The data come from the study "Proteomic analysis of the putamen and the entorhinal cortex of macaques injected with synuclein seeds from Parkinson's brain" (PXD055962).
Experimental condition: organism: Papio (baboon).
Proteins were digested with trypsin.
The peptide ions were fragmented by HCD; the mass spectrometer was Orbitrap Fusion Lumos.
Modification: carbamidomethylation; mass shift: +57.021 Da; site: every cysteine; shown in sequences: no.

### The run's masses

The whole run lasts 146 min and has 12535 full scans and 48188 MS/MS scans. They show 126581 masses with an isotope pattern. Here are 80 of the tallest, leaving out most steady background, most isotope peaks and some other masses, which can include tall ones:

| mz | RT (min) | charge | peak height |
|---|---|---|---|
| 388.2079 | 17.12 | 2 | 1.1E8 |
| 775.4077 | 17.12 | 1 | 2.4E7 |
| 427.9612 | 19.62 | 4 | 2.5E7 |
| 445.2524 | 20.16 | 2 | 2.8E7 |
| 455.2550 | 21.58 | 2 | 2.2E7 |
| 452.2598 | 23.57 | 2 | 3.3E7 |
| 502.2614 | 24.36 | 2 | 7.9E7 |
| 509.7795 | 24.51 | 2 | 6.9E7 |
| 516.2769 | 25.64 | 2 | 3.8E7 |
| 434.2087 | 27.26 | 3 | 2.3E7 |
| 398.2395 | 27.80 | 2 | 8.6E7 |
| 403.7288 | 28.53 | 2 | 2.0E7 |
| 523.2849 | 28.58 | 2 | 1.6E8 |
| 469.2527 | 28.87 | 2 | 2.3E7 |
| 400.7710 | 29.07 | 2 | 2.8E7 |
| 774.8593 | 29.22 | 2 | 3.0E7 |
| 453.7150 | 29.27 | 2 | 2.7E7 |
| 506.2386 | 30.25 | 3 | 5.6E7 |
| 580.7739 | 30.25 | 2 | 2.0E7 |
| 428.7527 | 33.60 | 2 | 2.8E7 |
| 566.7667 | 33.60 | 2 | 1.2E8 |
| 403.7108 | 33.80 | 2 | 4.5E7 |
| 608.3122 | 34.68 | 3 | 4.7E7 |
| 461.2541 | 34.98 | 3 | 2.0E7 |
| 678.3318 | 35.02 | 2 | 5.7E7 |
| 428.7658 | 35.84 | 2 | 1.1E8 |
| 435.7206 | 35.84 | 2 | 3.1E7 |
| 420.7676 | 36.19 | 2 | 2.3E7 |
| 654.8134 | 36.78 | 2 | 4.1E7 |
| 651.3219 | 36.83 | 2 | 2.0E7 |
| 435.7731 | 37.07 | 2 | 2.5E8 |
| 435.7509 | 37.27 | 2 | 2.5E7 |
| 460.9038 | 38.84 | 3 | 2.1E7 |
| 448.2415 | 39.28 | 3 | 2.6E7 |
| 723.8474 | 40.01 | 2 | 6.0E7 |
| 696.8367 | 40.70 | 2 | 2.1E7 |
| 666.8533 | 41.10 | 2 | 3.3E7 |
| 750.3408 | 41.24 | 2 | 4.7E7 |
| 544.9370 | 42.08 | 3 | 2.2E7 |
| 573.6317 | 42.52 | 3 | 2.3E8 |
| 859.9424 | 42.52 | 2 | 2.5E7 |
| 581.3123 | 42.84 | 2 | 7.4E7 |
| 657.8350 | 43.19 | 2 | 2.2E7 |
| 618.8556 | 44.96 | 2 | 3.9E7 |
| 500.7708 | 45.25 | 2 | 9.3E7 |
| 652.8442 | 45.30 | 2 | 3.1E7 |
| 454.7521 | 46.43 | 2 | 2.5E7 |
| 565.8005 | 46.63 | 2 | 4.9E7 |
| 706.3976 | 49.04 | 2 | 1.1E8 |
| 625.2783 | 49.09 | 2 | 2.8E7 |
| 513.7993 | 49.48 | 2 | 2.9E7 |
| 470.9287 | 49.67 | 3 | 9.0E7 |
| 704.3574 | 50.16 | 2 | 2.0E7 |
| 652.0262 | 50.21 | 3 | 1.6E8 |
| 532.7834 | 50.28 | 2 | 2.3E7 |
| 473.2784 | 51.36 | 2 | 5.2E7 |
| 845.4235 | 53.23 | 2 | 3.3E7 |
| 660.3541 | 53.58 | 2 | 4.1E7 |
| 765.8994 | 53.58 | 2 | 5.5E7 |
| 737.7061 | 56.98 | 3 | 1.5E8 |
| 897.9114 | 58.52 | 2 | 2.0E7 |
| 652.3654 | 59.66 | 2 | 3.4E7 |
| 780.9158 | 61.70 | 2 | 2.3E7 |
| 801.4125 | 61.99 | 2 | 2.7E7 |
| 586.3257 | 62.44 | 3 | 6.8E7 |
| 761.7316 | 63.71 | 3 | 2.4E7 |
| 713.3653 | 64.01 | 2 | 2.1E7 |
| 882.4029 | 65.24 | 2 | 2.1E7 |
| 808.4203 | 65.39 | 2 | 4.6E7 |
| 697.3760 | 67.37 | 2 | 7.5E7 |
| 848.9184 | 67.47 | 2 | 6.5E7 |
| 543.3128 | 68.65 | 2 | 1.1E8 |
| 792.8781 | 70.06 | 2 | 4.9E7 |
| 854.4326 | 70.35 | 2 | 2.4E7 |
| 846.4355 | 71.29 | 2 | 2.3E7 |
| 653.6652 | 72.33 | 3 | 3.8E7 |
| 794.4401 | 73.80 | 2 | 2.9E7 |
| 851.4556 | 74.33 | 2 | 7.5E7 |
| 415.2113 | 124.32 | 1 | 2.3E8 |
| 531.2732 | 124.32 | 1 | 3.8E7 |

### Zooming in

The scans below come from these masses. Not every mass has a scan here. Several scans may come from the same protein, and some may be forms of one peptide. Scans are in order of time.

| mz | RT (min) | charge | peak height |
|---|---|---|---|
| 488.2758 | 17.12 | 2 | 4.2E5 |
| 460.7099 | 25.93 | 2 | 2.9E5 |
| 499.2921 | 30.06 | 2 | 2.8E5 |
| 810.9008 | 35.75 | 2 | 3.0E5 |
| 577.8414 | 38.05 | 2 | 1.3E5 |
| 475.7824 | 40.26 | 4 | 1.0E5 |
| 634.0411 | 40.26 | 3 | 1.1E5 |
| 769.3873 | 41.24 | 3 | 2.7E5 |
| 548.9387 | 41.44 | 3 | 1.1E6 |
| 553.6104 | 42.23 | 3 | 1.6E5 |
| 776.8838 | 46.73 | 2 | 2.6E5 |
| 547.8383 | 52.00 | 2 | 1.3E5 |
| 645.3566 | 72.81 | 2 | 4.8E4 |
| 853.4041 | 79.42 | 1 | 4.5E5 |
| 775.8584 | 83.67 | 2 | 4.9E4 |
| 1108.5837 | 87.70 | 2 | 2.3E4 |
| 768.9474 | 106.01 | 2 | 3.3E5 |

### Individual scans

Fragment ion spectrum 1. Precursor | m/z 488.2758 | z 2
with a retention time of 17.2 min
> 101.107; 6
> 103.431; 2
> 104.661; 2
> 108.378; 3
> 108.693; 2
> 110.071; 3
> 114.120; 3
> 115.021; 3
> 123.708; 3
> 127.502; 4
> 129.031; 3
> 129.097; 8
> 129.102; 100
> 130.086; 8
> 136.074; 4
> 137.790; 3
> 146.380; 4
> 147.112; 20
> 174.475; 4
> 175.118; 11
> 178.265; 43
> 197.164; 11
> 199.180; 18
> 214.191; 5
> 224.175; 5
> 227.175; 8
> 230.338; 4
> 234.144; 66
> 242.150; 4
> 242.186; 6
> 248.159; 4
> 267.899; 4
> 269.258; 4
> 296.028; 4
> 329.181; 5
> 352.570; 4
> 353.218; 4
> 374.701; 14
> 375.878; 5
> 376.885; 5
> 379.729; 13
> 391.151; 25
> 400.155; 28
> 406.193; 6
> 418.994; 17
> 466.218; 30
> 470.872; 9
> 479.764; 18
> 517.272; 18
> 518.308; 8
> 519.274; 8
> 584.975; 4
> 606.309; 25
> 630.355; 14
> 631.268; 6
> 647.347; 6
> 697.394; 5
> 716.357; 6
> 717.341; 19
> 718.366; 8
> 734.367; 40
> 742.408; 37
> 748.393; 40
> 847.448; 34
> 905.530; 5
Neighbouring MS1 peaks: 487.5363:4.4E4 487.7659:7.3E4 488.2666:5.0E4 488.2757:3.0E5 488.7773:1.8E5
Fragment ions:
- 147.112: y1
- 234.144: y2
- 406.193: y4
- 519.274: y5
- 606.309: y6
- 734.367: y7
- 847.448: y8
- 242.186: b2
- 742.408: b7
- 129.102: y1-H2O
- 130.086: y1-NH3
- 716.357: y7-H2O
- 717.341: y7-NH3
- 224.175: b2-H2O
- 353.218: b3-NH3
- 101.107: a1
- 214.191: a2
- 479.764: p-NH3^2
- 329.181: int. IQS
Peptide: KIQSLGDSK
Posterior probability: 0.99
From: Alanine--tRNA ligase (AARS, A0A096NPI6, Papio anubis)

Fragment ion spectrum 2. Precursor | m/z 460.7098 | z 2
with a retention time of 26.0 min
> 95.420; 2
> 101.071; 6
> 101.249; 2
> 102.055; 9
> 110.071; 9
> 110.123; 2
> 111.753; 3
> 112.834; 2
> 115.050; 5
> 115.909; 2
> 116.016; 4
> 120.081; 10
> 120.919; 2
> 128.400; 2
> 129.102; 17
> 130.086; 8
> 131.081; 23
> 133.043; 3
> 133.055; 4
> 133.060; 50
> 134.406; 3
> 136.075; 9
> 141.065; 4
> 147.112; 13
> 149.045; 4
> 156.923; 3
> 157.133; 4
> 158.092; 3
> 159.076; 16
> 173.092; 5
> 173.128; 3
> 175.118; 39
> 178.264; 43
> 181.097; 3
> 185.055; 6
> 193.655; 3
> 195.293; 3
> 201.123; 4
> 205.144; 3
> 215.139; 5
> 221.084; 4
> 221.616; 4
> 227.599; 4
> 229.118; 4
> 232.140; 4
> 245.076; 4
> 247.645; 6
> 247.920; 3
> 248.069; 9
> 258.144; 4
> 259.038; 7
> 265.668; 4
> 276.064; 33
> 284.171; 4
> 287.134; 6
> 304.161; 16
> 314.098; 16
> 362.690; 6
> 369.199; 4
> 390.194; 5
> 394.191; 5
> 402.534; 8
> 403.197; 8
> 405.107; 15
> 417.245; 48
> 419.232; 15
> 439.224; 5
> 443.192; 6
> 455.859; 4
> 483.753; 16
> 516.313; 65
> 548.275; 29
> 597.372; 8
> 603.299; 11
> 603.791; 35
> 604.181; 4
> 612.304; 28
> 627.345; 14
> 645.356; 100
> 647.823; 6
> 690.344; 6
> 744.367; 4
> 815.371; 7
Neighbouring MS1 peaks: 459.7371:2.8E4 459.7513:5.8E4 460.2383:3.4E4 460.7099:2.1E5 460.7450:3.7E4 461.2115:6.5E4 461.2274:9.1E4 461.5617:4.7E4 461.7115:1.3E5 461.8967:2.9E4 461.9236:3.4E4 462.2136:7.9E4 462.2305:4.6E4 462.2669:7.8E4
Fragment ions:
- 175.118: y1
- 304.161: y2
- 417.245: y3
- 516.313: y4
- 645.356: y5
- 403.197: y6^2
- 276.064: b2
- 405.107: b3
- 158.092: y1-NH3
- 287.134: y2-NH3
- 627.345: y5-H2O
- 394.191: y6-H2O^2
- 248.069: a2
- 102.055: imm(E)
- 133.043: imm(C(cam))
Peptide: DCEVIER
Posterior probability: 0.99
From: Dynamin-1-like protein (DNM1L, A0A096NYR0, Papio anubis)

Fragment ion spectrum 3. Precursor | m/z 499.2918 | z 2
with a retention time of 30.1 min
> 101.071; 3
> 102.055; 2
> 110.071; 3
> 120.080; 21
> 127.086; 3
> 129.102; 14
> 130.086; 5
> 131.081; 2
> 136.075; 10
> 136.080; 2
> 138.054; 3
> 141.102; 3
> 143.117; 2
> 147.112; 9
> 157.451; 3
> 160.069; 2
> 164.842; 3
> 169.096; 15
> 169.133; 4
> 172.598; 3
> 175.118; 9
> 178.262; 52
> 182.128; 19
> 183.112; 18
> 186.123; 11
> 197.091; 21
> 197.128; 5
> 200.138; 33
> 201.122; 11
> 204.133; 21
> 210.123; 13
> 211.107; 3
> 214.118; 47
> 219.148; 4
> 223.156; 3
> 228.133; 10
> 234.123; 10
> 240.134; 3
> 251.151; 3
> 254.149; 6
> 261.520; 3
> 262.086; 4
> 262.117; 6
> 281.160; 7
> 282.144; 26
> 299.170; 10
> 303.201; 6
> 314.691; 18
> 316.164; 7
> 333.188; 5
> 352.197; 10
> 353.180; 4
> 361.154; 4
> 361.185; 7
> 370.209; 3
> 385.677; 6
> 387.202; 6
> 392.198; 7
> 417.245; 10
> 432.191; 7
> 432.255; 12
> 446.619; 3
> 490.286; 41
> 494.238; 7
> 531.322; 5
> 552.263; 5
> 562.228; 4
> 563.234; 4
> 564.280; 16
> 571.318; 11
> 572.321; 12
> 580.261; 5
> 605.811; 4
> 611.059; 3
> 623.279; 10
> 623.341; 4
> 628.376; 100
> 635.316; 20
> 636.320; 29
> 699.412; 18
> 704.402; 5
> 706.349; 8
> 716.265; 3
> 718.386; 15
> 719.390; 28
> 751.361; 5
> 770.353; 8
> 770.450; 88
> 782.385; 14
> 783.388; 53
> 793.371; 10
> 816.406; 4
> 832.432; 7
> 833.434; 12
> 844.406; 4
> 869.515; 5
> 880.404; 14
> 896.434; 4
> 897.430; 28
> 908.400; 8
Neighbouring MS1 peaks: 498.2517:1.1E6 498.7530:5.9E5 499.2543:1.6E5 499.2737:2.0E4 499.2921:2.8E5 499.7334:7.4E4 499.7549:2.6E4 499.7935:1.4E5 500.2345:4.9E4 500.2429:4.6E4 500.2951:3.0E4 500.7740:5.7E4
Fragment ions:
- 175.118: y1
- 333.188: y3
- 432.255: y4
- 531.322: y5
- 628.376: y6
- 314.691: y6^2
- 699.412: y7
- 770.450: y8
- 869.515: y9
- 228.133: b2
- 299.170: b3
- 370.209: b4
- 316.164: y3-NH3
- 210.123: b2-H2O
- 211.107: b2-NH3
- 281.160: b3-H2O
- 282.144: b3-NH3
- 352.197: b4-H2O
- 353.180: b4-NH3
- 101.071: a1
- 200.138: a2
- 490.286: p-H2O^2
- 240.134: int. AAP
Peptide: QVAAPVVSAR
Posterior probability: 0.99
From: WD repeat-containing protein 7 (WDR7, A0A096MRX1, Papio anubis)
Probably co-isolated: VNFAM[Oxidation]NVGK, charge 2, m/z 498.25; its peaks: y1 147.112, y2 204.133, b2 214.118, y3 303.201, b3 361.185, y4 417.245, y5 564.280, y6 635.316, y7 782.385

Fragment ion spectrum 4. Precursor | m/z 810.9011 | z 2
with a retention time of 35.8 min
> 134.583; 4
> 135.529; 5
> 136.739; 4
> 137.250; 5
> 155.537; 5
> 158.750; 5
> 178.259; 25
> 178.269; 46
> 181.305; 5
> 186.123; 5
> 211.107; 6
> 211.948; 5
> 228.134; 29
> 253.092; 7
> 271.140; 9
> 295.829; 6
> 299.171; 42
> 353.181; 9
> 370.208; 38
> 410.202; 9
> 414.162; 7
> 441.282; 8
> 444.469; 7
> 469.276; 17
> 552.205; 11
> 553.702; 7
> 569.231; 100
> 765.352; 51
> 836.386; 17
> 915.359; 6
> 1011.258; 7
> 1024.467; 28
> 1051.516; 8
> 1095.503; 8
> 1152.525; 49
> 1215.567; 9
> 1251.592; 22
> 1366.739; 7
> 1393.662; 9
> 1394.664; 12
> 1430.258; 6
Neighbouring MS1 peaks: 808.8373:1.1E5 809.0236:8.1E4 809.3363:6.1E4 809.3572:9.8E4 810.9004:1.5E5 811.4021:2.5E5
Fragment ions:
- 569.231: y5
- 765.352: y7
- 836.386: y8
- 1024.467: y10
- 1095.503: y11
- 1152.525: y12
- 1251.592: y13
- 1393.662: y15
- 228.134: b2
- 299.171: b3
- 370.208: b4
- 469.276: b5
- 253.092: y2-NH3
- 552.205: y5-NH3
- 211.107: b2-NH3
- 353.181: b4-NH3
- 441.282: a5
- 271.140: int. QAA
- 414.162: int. PSDN
- 1394.664: y15 isotope
Peptide: VQAAVGASTAPVPSDNH
Posterior probability: 0.99
From: Apolipoprotein E (APOE, P05770, Papio anubis)

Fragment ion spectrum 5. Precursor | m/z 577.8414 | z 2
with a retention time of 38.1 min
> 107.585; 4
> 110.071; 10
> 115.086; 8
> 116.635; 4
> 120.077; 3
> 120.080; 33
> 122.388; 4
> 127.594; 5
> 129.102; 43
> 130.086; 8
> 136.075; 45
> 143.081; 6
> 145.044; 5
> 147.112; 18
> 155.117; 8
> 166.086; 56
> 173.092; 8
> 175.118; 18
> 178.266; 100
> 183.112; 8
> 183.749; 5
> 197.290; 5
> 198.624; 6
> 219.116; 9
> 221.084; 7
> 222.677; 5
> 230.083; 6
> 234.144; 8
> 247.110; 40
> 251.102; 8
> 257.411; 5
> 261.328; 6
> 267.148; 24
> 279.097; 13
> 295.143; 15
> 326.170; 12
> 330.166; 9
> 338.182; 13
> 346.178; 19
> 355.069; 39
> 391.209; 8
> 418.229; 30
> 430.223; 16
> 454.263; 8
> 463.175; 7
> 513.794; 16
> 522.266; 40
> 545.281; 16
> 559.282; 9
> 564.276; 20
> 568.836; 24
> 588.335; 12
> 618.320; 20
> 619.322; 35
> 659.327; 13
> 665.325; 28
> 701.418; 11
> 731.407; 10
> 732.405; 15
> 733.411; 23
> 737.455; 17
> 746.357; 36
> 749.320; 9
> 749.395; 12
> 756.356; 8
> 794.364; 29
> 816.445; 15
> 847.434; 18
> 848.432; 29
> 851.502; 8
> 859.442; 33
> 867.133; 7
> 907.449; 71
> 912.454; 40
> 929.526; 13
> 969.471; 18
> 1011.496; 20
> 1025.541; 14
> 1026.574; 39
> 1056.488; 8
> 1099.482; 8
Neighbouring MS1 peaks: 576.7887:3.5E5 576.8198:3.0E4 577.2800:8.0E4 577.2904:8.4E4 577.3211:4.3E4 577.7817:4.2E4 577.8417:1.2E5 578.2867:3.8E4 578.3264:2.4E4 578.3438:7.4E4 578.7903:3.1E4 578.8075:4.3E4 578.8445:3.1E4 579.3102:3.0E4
Fragment ions:
- 147.112: y1
- 234.144: y2
- 418.229: y4
- 588.335: y6
- 701.418: y7
- 816.445: y8
- 929.526: y9
- 1026.574: y10
- 513.794: y10^2
- 454.263: b4
- 737.455: b7
- 129.102: y1-H2O
- 130.086: y1-NH3
- 568.836: p-H2O^2
Peptide: KPLDIGLPSSK
Posterior probability: 0.99
From: Glutamate receptor (GRIN2B, A0A096NW97, Papio anubis)
Probably co-isolated: FFLSHPSYR, charge 2, m/z 577.29; its peaks: y1 175.118, b2 295.143, y2 338.182, y4 522.266, y5 659.327, y6 746.357, y7 859.442

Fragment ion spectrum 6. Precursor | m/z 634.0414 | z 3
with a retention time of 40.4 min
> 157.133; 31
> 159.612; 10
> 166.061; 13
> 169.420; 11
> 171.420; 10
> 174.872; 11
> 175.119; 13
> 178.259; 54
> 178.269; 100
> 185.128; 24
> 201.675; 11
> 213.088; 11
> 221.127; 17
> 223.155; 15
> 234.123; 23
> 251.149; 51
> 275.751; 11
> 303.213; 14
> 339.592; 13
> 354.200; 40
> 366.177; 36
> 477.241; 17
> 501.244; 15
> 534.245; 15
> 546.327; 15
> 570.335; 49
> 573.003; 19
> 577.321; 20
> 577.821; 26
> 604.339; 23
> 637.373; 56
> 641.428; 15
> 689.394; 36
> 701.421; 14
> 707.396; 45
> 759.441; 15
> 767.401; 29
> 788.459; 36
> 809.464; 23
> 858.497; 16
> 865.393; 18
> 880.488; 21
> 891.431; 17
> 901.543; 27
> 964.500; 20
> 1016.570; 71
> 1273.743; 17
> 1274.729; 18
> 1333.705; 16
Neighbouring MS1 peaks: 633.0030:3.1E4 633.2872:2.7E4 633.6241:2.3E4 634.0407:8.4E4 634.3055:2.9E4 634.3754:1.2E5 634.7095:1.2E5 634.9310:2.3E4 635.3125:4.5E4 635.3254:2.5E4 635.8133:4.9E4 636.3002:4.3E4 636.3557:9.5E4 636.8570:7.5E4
Fragment ions:
- 175.119: y1
- 570.335: y6
- 707.396: y7
- 354.200: y7^2
- 1273.743: y13
- 637.373: y13^2
- 701.421: y14^2
- 858.497: y17^2
- 185.128: b2
- 157.133: a2
Peptide: ALVTNKPVVSALHGAVPAR
Posterior probability: 0.90
From: Glutamate receptor (GRIN2B, A0A096NW97, Papio anubis)

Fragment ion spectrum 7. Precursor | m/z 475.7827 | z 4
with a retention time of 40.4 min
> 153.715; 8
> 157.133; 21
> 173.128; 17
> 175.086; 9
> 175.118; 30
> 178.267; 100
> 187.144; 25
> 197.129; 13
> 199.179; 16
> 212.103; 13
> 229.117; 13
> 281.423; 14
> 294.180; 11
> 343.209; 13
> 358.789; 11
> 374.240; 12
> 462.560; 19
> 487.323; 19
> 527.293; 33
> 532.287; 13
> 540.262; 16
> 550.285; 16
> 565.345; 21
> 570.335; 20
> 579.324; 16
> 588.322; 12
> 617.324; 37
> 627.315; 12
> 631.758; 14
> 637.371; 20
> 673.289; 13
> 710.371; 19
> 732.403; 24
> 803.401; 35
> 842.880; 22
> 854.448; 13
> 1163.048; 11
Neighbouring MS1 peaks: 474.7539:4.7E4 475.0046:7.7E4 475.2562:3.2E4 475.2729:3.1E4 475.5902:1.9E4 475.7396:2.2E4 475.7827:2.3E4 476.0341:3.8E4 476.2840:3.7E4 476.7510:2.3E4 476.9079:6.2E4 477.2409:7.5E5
The same neutral mass as scan 6, in a different charge state and at about the same time. Shared peaks include that scan's y1, y6 and y13^2.
Fragment ions:
- 175.118: y1
- 343.209: y3
- 570.335: y6
- 637.371: y13^2
- 157.133: a2
Peptide: ALVTNKPVVSALHGAVPAR
Posterior probability: 0.60
Runners-up: other 0.40
From: Glutamate receptor (GRIN2B, A0A096NW97, Papio anubis), if the peptide is right

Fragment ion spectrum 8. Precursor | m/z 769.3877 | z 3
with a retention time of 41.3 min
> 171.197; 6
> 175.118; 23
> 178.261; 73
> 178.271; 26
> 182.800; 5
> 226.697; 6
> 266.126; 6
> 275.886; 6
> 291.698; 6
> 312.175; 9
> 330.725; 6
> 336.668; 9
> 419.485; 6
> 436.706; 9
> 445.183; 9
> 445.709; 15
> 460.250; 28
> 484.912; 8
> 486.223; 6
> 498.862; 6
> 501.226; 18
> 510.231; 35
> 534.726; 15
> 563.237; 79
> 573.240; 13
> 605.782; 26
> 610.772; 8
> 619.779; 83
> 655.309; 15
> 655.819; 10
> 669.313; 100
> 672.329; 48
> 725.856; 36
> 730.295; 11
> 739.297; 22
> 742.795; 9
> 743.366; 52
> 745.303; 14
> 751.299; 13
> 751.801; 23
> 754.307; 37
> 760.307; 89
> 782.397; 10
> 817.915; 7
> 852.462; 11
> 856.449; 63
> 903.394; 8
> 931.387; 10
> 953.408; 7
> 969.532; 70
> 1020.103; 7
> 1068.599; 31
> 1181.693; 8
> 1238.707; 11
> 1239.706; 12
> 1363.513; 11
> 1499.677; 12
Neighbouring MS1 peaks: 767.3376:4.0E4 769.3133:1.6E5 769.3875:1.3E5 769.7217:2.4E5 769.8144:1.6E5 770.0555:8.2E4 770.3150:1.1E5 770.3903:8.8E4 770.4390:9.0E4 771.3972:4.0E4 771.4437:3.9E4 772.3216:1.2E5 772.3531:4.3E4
Fragment ions: no assignments
Peptide: not identified

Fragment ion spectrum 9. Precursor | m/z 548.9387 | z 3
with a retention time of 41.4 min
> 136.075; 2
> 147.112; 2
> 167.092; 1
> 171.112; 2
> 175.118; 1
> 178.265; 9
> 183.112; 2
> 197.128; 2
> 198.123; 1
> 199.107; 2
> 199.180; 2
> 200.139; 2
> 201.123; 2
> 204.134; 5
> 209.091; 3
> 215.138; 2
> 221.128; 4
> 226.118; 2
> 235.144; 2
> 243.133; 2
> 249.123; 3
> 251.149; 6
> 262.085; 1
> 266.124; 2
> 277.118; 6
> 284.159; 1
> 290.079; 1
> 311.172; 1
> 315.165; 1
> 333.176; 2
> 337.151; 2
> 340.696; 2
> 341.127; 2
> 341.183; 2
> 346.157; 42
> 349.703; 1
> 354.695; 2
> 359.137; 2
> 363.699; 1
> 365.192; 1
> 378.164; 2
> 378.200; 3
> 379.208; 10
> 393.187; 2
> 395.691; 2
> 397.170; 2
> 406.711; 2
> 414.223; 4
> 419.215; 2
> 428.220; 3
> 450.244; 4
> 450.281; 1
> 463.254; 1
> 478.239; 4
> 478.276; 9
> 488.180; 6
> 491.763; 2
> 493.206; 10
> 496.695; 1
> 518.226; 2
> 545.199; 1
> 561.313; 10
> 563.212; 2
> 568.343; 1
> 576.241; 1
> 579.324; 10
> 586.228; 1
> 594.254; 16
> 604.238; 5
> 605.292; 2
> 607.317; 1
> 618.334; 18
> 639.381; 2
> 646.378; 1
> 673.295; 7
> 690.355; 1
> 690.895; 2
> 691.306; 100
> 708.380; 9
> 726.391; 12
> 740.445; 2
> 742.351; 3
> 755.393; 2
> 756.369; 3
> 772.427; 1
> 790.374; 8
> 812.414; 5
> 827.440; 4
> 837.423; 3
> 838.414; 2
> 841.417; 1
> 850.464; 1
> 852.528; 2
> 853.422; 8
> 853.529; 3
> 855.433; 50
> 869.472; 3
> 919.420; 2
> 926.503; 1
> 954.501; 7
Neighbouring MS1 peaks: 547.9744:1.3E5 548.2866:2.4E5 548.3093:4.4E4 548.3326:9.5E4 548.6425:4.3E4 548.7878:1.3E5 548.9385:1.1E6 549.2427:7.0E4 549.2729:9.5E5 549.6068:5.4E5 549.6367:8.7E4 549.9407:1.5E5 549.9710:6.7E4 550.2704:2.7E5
Fragment ions:
- 147.112: y1
- 204.134: y2
- 333.176: y3
- 167.092: y3^2
- 493.206: y4
- 594.254: y5
- 691.306: y6
- 346.157: y6^2
- 790.374: y7
- 395.691: y7^2
- 919.420: y8
- 251.149: b2
- 379.208: b3
- 478.276: b4
- 579.324: b5
- 726.391: b6
- 363.699: b6^2
- 855.433: b7
- 428.220: b7^2
- 954.501: b8
- 315.165: y3-H2O
- 576.241: y5-H2O
- 673.295: y6-H2O
- 337.151: y6-H2O^2
- 561.313: b5-H2O
- 708.380: b6-H2O
- 354.695: b6-H2O^2
- 837.423: b7-H2O
- 838.414: b7-NH3
- 419.215: b7-H2O^2
- 450.281: a4
- 827.440: a7
- 926.503: a8
- 171.112: int. PT-CO
- 183.112: int. VT-H2O
- 197.128: int. VP
- 199.107: int. PT
- 201.123: int. VT
- 221.128: int. TF-CO
- 249.123: int. TF
- 262.085: int. TC
- 266.124: int. HQ
- 277.118: int. FE
- 290.079: int. CE
- 341.127: int. PTC-H2O
- 359.137: int. PTC
- 365.192: int. HQV
- 378.164: int. TFE
- 488.180: int. PTCE
- 545.199: int. PTCEG
Peptide: LHQVTFEVPTCEGK
Posterior probability: 0.99
From: Synaptoporin (SYNPR, A0A2I3MHF0, Papio anubis)

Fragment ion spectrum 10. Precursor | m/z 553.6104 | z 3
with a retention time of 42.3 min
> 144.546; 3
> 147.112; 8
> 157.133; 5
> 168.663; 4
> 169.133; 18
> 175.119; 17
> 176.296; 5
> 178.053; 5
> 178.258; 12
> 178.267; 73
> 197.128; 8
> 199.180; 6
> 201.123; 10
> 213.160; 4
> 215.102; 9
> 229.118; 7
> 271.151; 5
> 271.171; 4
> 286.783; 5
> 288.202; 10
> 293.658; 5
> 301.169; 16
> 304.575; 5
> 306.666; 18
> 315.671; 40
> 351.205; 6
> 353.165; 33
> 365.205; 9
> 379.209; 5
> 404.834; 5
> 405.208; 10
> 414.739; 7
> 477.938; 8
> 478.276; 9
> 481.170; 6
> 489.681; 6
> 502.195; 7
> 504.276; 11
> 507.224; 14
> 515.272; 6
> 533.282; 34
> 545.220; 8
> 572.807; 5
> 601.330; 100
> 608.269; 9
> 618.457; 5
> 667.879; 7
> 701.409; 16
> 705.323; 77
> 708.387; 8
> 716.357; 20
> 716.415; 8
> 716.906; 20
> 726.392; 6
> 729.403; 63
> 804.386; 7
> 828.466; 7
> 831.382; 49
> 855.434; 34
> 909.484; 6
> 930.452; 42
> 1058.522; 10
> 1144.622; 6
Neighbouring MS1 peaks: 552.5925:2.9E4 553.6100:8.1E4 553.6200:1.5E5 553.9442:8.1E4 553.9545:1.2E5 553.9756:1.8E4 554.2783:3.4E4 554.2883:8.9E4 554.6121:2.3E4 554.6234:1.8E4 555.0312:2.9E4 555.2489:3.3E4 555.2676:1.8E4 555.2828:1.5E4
Against scan 9, the neutral mass is about 14.02 Da heavier. Shared peaks include scan 9's b3, b4, b6, b7 and y1. Moved by the same mass, divided by the ion's charge: that scan's y4 to 507.224, y5 to 608.269, y6 to 705.323, y6^2 to 353.165, y7 to 804.386.
Fragment ions:
- 147.112: y1
- 507.224: y4
- 608.269: y5
- 705.323: y6
- 353.165: y6^2
- 804.386: y7
- 379.209: b3
- 478.276: b4
- 726.392: b6
- 855.434: b7
- 708.387: b6-H2O
- 502.195: int. PTCE[Methyl]
Peptide: LHQVTFEVPTCE[Methyl]GK
Posterior probability: 0.85
Runners-up: other 0.15
From: Synaptoporin (SYNPR, A0A2I3MHF0, Papio anubis)

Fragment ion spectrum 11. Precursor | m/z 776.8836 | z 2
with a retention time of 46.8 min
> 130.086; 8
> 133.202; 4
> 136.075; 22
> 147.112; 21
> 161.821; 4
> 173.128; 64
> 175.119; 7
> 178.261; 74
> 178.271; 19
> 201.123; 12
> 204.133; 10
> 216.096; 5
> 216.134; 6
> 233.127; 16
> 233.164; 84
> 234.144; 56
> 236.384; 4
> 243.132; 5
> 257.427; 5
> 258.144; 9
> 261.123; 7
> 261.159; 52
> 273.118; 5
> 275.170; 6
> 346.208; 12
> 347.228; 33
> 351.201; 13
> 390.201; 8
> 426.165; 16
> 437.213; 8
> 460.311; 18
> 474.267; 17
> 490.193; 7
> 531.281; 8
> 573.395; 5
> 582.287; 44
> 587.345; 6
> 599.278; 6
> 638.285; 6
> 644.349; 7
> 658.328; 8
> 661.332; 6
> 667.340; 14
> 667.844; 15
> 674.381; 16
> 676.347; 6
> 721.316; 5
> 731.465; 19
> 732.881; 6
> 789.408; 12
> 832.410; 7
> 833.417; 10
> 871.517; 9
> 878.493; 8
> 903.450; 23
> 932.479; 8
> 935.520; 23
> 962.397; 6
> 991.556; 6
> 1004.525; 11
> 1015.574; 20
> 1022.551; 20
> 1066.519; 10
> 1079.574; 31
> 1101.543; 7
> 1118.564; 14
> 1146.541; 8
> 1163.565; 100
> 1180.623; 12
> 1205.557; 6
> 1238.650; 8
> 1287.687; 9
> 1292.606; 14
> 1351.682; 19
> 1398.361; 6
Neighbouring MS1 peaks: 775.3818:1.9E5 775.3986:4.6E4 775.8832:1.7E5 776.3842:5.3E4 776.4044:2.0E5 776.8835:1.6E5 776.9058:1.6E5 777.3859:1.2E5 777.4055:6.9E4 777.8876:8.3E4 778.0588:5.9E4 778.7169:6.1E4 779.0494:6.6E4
Fragment ions:
- 147.112: y1
- 275.170: y2
- 346.208: y3
- 474.267: y4
- 587.345: y5
- 674.381: y6
- 789.408: y7
- 903.450: y8
- 1066.519: y9
- 1163.565: y10
- 582.287: y10^2
- 1292.606: y11
- 261.159: b2
- 390.201: b3
- 130.086: y1-NH3
- 258.144: y2-NH3
- 1146.541: y10-NH3
- 233.164: a2
- 490.193: int. PYND
- 136.075: imm(Y)
Peptide: FLEPYNDSIQAQK
Posterior probability: 0.99
From: Sodium/potassium-transporting ATPase subunit beta (ATP1B2, A0A096P2R7, Papio anubis)

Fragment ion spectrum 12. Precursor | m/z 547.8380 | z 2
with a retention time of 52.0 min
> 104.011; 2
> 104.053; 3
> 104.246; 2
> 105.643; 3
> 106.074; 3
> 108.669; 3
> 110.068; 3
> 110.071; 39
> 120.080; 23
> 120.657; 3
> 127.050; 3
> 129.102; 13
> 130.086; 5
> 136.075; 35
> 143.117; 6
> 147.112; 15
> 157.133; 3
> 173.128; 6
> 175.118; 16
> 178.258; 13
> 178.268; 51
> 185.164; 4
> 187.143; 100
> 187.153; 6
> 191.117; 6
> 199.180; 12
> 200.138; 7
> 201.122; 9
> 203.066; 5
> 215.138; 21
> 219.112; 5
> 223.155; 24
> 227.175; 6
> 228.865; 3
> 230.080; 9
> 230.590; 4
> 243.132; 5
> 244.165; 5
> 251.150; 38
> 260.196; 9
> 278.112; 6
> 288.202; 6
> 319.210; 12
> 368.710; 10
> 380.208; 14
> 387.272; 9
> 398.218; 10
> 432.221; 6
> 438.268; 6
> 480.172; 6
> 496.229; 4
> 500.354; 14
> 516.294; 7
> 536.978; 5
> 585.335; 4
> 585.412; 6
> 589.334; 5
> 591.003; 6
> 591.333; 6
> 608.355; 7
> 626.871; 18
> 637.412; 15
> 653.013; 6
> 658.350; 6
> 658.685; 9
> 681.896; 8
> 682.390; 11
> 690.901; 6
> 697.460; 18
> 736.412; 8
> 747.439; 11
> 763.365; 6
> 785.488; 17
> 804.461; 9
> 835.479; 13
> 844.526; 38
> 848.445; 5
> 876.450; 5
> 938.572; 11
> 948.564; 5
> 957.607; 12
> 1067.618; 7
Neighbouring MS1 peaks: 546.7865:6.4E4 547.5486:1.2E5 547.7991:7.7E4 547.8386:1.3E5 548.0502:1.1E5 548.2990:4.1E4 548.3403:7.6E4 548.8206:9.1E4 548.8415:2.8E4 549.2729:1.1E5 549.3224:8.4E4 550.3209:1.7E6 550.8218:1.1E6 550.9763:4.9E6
Fragment ions:
- 147.112: y1
- 260.196: y2
- 244.165: y4^2
- 697.460: y6
- 844.526: y7
- 957.607: y8
- 251.150: b2
- 398.218: b3
- 608.355: b5
- 736.412: b6
- 368.710: b6^2
- 835.479: b7
- 948.564: b8
- 129.102: y1-H2O
- 130.086: y1-NH3
- 380.208: b3-H2O
- 223.155: a2
- 438.268: int. PIQV
- 110.071: imm(H)
- 120.080: imm(F)
Peptide: HLFPIQVIK
Posterior probability: 0.99
From: WD repeat-containing protein 7 (WDR7, A0A096MRX1, Papio anubis)

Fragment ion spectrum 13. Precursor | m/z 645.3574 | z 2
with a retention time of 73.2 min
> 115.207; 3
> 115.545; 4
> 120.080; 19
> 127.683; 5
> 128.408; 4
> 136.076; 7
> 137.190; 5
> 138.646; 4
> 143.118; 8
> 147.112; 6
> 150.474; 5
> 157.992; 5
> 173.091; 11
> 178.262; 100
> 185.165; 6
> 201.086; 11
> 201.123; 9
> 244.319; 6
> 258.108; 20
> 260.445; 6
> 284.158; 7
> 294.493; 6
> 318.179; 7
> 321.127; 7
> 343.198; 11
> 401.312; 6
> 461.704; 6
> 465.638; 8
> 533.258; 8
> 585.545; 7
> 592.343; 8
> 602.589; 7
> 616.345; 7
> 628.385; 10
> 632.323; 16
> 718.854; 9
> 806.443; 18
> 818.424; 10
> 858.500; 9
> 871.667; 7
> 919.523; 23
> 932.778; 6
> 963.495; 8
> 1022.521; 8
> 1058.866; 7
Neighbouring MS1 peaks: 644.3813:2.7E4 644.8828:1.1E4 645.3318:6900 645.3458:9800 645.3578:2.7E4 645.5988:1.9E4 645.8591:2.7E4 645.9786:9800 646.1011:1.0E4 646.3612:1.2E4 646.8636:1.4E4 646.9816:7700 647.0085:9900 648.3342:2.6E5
Fragment ions:
- 147.112: y1
- 592.343: y5
- 806.443: y7
- 919.523: y8
- 201.086: b2
- 258.108: b3
- 173.091: a2
- 120.080: imm(F)
Peptide: AEGLLDVFQAVK
Posterior probability: 0.99
From: Receptor-type tyrosine-protein phosphatase (PTPRE, A0A2I3NHW3, Papio anubis)

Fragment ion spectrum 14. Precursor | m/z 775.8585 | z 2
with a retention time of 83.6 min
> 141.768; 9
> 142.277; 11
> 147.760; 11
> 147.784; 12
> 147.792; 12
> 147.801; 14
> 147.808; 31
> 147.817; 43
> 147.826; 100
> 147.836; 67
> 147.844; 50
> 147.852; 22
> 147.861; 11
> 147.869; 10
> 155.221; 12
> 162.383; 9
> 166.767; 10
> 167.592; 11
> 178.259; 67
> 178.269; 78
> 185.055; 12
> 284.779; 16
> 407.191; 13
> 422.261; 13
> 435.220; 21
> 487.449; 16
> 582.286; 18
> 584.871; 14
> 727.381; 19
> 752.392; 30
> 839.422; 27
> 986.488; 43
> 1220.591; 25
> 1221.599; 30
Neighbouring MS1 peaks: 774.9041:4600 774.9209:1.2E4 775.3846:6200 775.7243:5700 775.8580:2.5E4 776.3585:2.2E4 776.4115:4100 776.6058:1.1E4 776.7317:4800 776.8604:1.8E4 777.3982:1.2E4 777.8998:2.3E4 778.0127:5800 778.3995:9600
Fragment ions: no assignments
Peptide: none found

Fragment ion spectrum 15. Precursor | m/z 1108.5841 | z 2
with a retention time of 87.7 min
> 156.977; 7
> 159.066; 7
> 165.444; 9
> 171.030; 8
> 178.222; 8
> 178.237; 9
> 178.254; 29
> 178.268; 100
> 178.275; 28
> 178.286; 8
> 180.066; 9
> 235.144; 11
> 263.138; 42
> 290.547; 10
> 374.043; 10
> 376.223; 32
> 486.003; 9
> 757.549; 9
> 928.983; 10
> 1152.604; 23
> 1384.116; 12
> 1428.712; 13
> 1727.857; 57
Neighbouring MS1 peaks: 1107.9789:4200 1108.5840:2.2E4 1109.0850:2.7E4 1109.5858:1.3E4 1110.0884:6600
Fragment ions:
- 1152.604: y10
- 1428.712: y12
- 1727.857: y15
- 263.138: b2
- 376.223: b3
- 235.144: a2
Peptide: YVIIPTTFEPGYTGEFLLR
Posterior probability: 0.90
From: Calpain 5 (CAPN5, A0A8I5MXC4, Papio anubis)

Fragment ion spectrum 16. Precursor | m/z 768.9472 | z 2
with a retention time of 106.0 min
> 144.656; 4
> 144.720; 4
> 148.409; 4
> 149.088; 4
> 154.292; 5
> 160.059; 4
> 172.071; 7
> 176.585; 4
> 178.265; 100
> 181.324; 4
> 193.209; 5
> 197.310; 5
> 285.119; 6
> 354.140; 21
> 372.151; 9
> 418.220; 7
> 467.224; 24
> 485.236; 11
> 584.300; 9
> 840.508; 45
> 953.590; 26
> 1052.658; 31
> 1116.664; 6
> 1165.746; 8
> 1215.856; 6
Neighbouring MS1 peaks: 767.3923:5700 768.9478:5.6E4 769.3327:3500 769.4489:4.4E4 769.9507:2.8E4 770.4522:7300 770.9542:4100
Fragment ions:
- 418.220: y3
- 840.508: y7
- 953.590: y8
- 1052.658: y9
- 1165.746: y10
- 285.119: b3
- 372.151: b4
- 485.236: b5
- 584.300: b6
- 354.140: b4-H2O
- 467.224: b5-H2O
- 172.071: int. GN
Peptide: [Acetyl]-AGNSLVLPIVLWGR
Posterior probability: 0.90
From: WD repeat-containing protein 7 (WDR7, A0A096MRX1, Papio anubis)

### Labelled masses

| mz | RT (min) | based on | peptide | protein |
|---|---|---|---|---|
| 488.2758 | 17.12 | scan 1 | KIQSLGDSK | AARS |
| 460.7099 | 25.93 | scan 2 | DCEVIER | DNM1L |
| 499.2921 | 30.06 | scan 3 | QVAAPVVSAR | WDR7 |
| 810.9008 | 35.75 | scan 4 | VQAAVGASTAPVPSDNH | APOE |
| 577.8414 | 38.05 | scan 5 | KPLDIGLPSSK | GRIN2B |
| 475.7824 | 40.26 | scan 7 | ALVTNKPVVSALHGAVPAR (uncertain) | GRIN2B, if the peptide is right |
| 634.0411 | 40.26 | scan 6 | ALVTNKPVVSALHGAVPAR | GRIN2B |
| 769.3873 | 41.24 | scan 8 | unassigned | - |
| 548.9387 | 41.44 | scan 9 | LHQVTFEVPTCEGK | SYNPR |
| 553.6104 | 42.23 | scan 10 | LHQVTFEVPTCE[Methyl]GK | SYNPR |
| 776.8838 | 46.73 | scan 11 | FLEPYNDSIQAQK | ATP1B2 |
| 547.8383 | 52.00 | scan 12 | HLFPIQVIK | WDR7 |
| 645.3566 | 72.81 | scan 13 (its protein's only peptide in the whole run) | AEGLLDVFQAVK | PTPRE (rests on one peptide) |
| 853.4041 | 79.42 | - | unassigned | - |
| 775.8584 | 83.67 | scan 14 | unassigned | - |
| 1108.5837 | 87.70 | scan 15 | YVIIPTTFEPGYTGEFLLR | CAPN5 |
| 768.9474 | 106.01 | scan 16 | [Acetyl]-AGNSLVLPIVLWGR | WDR7 |

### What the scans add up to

- Scans 3, 12 and 16: 3 peptides of WD repeat-containing protein 7 (WDR7, A0A096MRX1, Papio anubis). These scans cover residues 2-15, 559-567 and 949-958 of its 1490 residues.
- Scans 5 and 6: 2 peptides of Glutamate receptor (GRIN2B, A0A096NW97, Papio anubis). These scans cover residues 1021-1031 and 1423-1441 of its 1484 residues. Scan 7 may belong here too.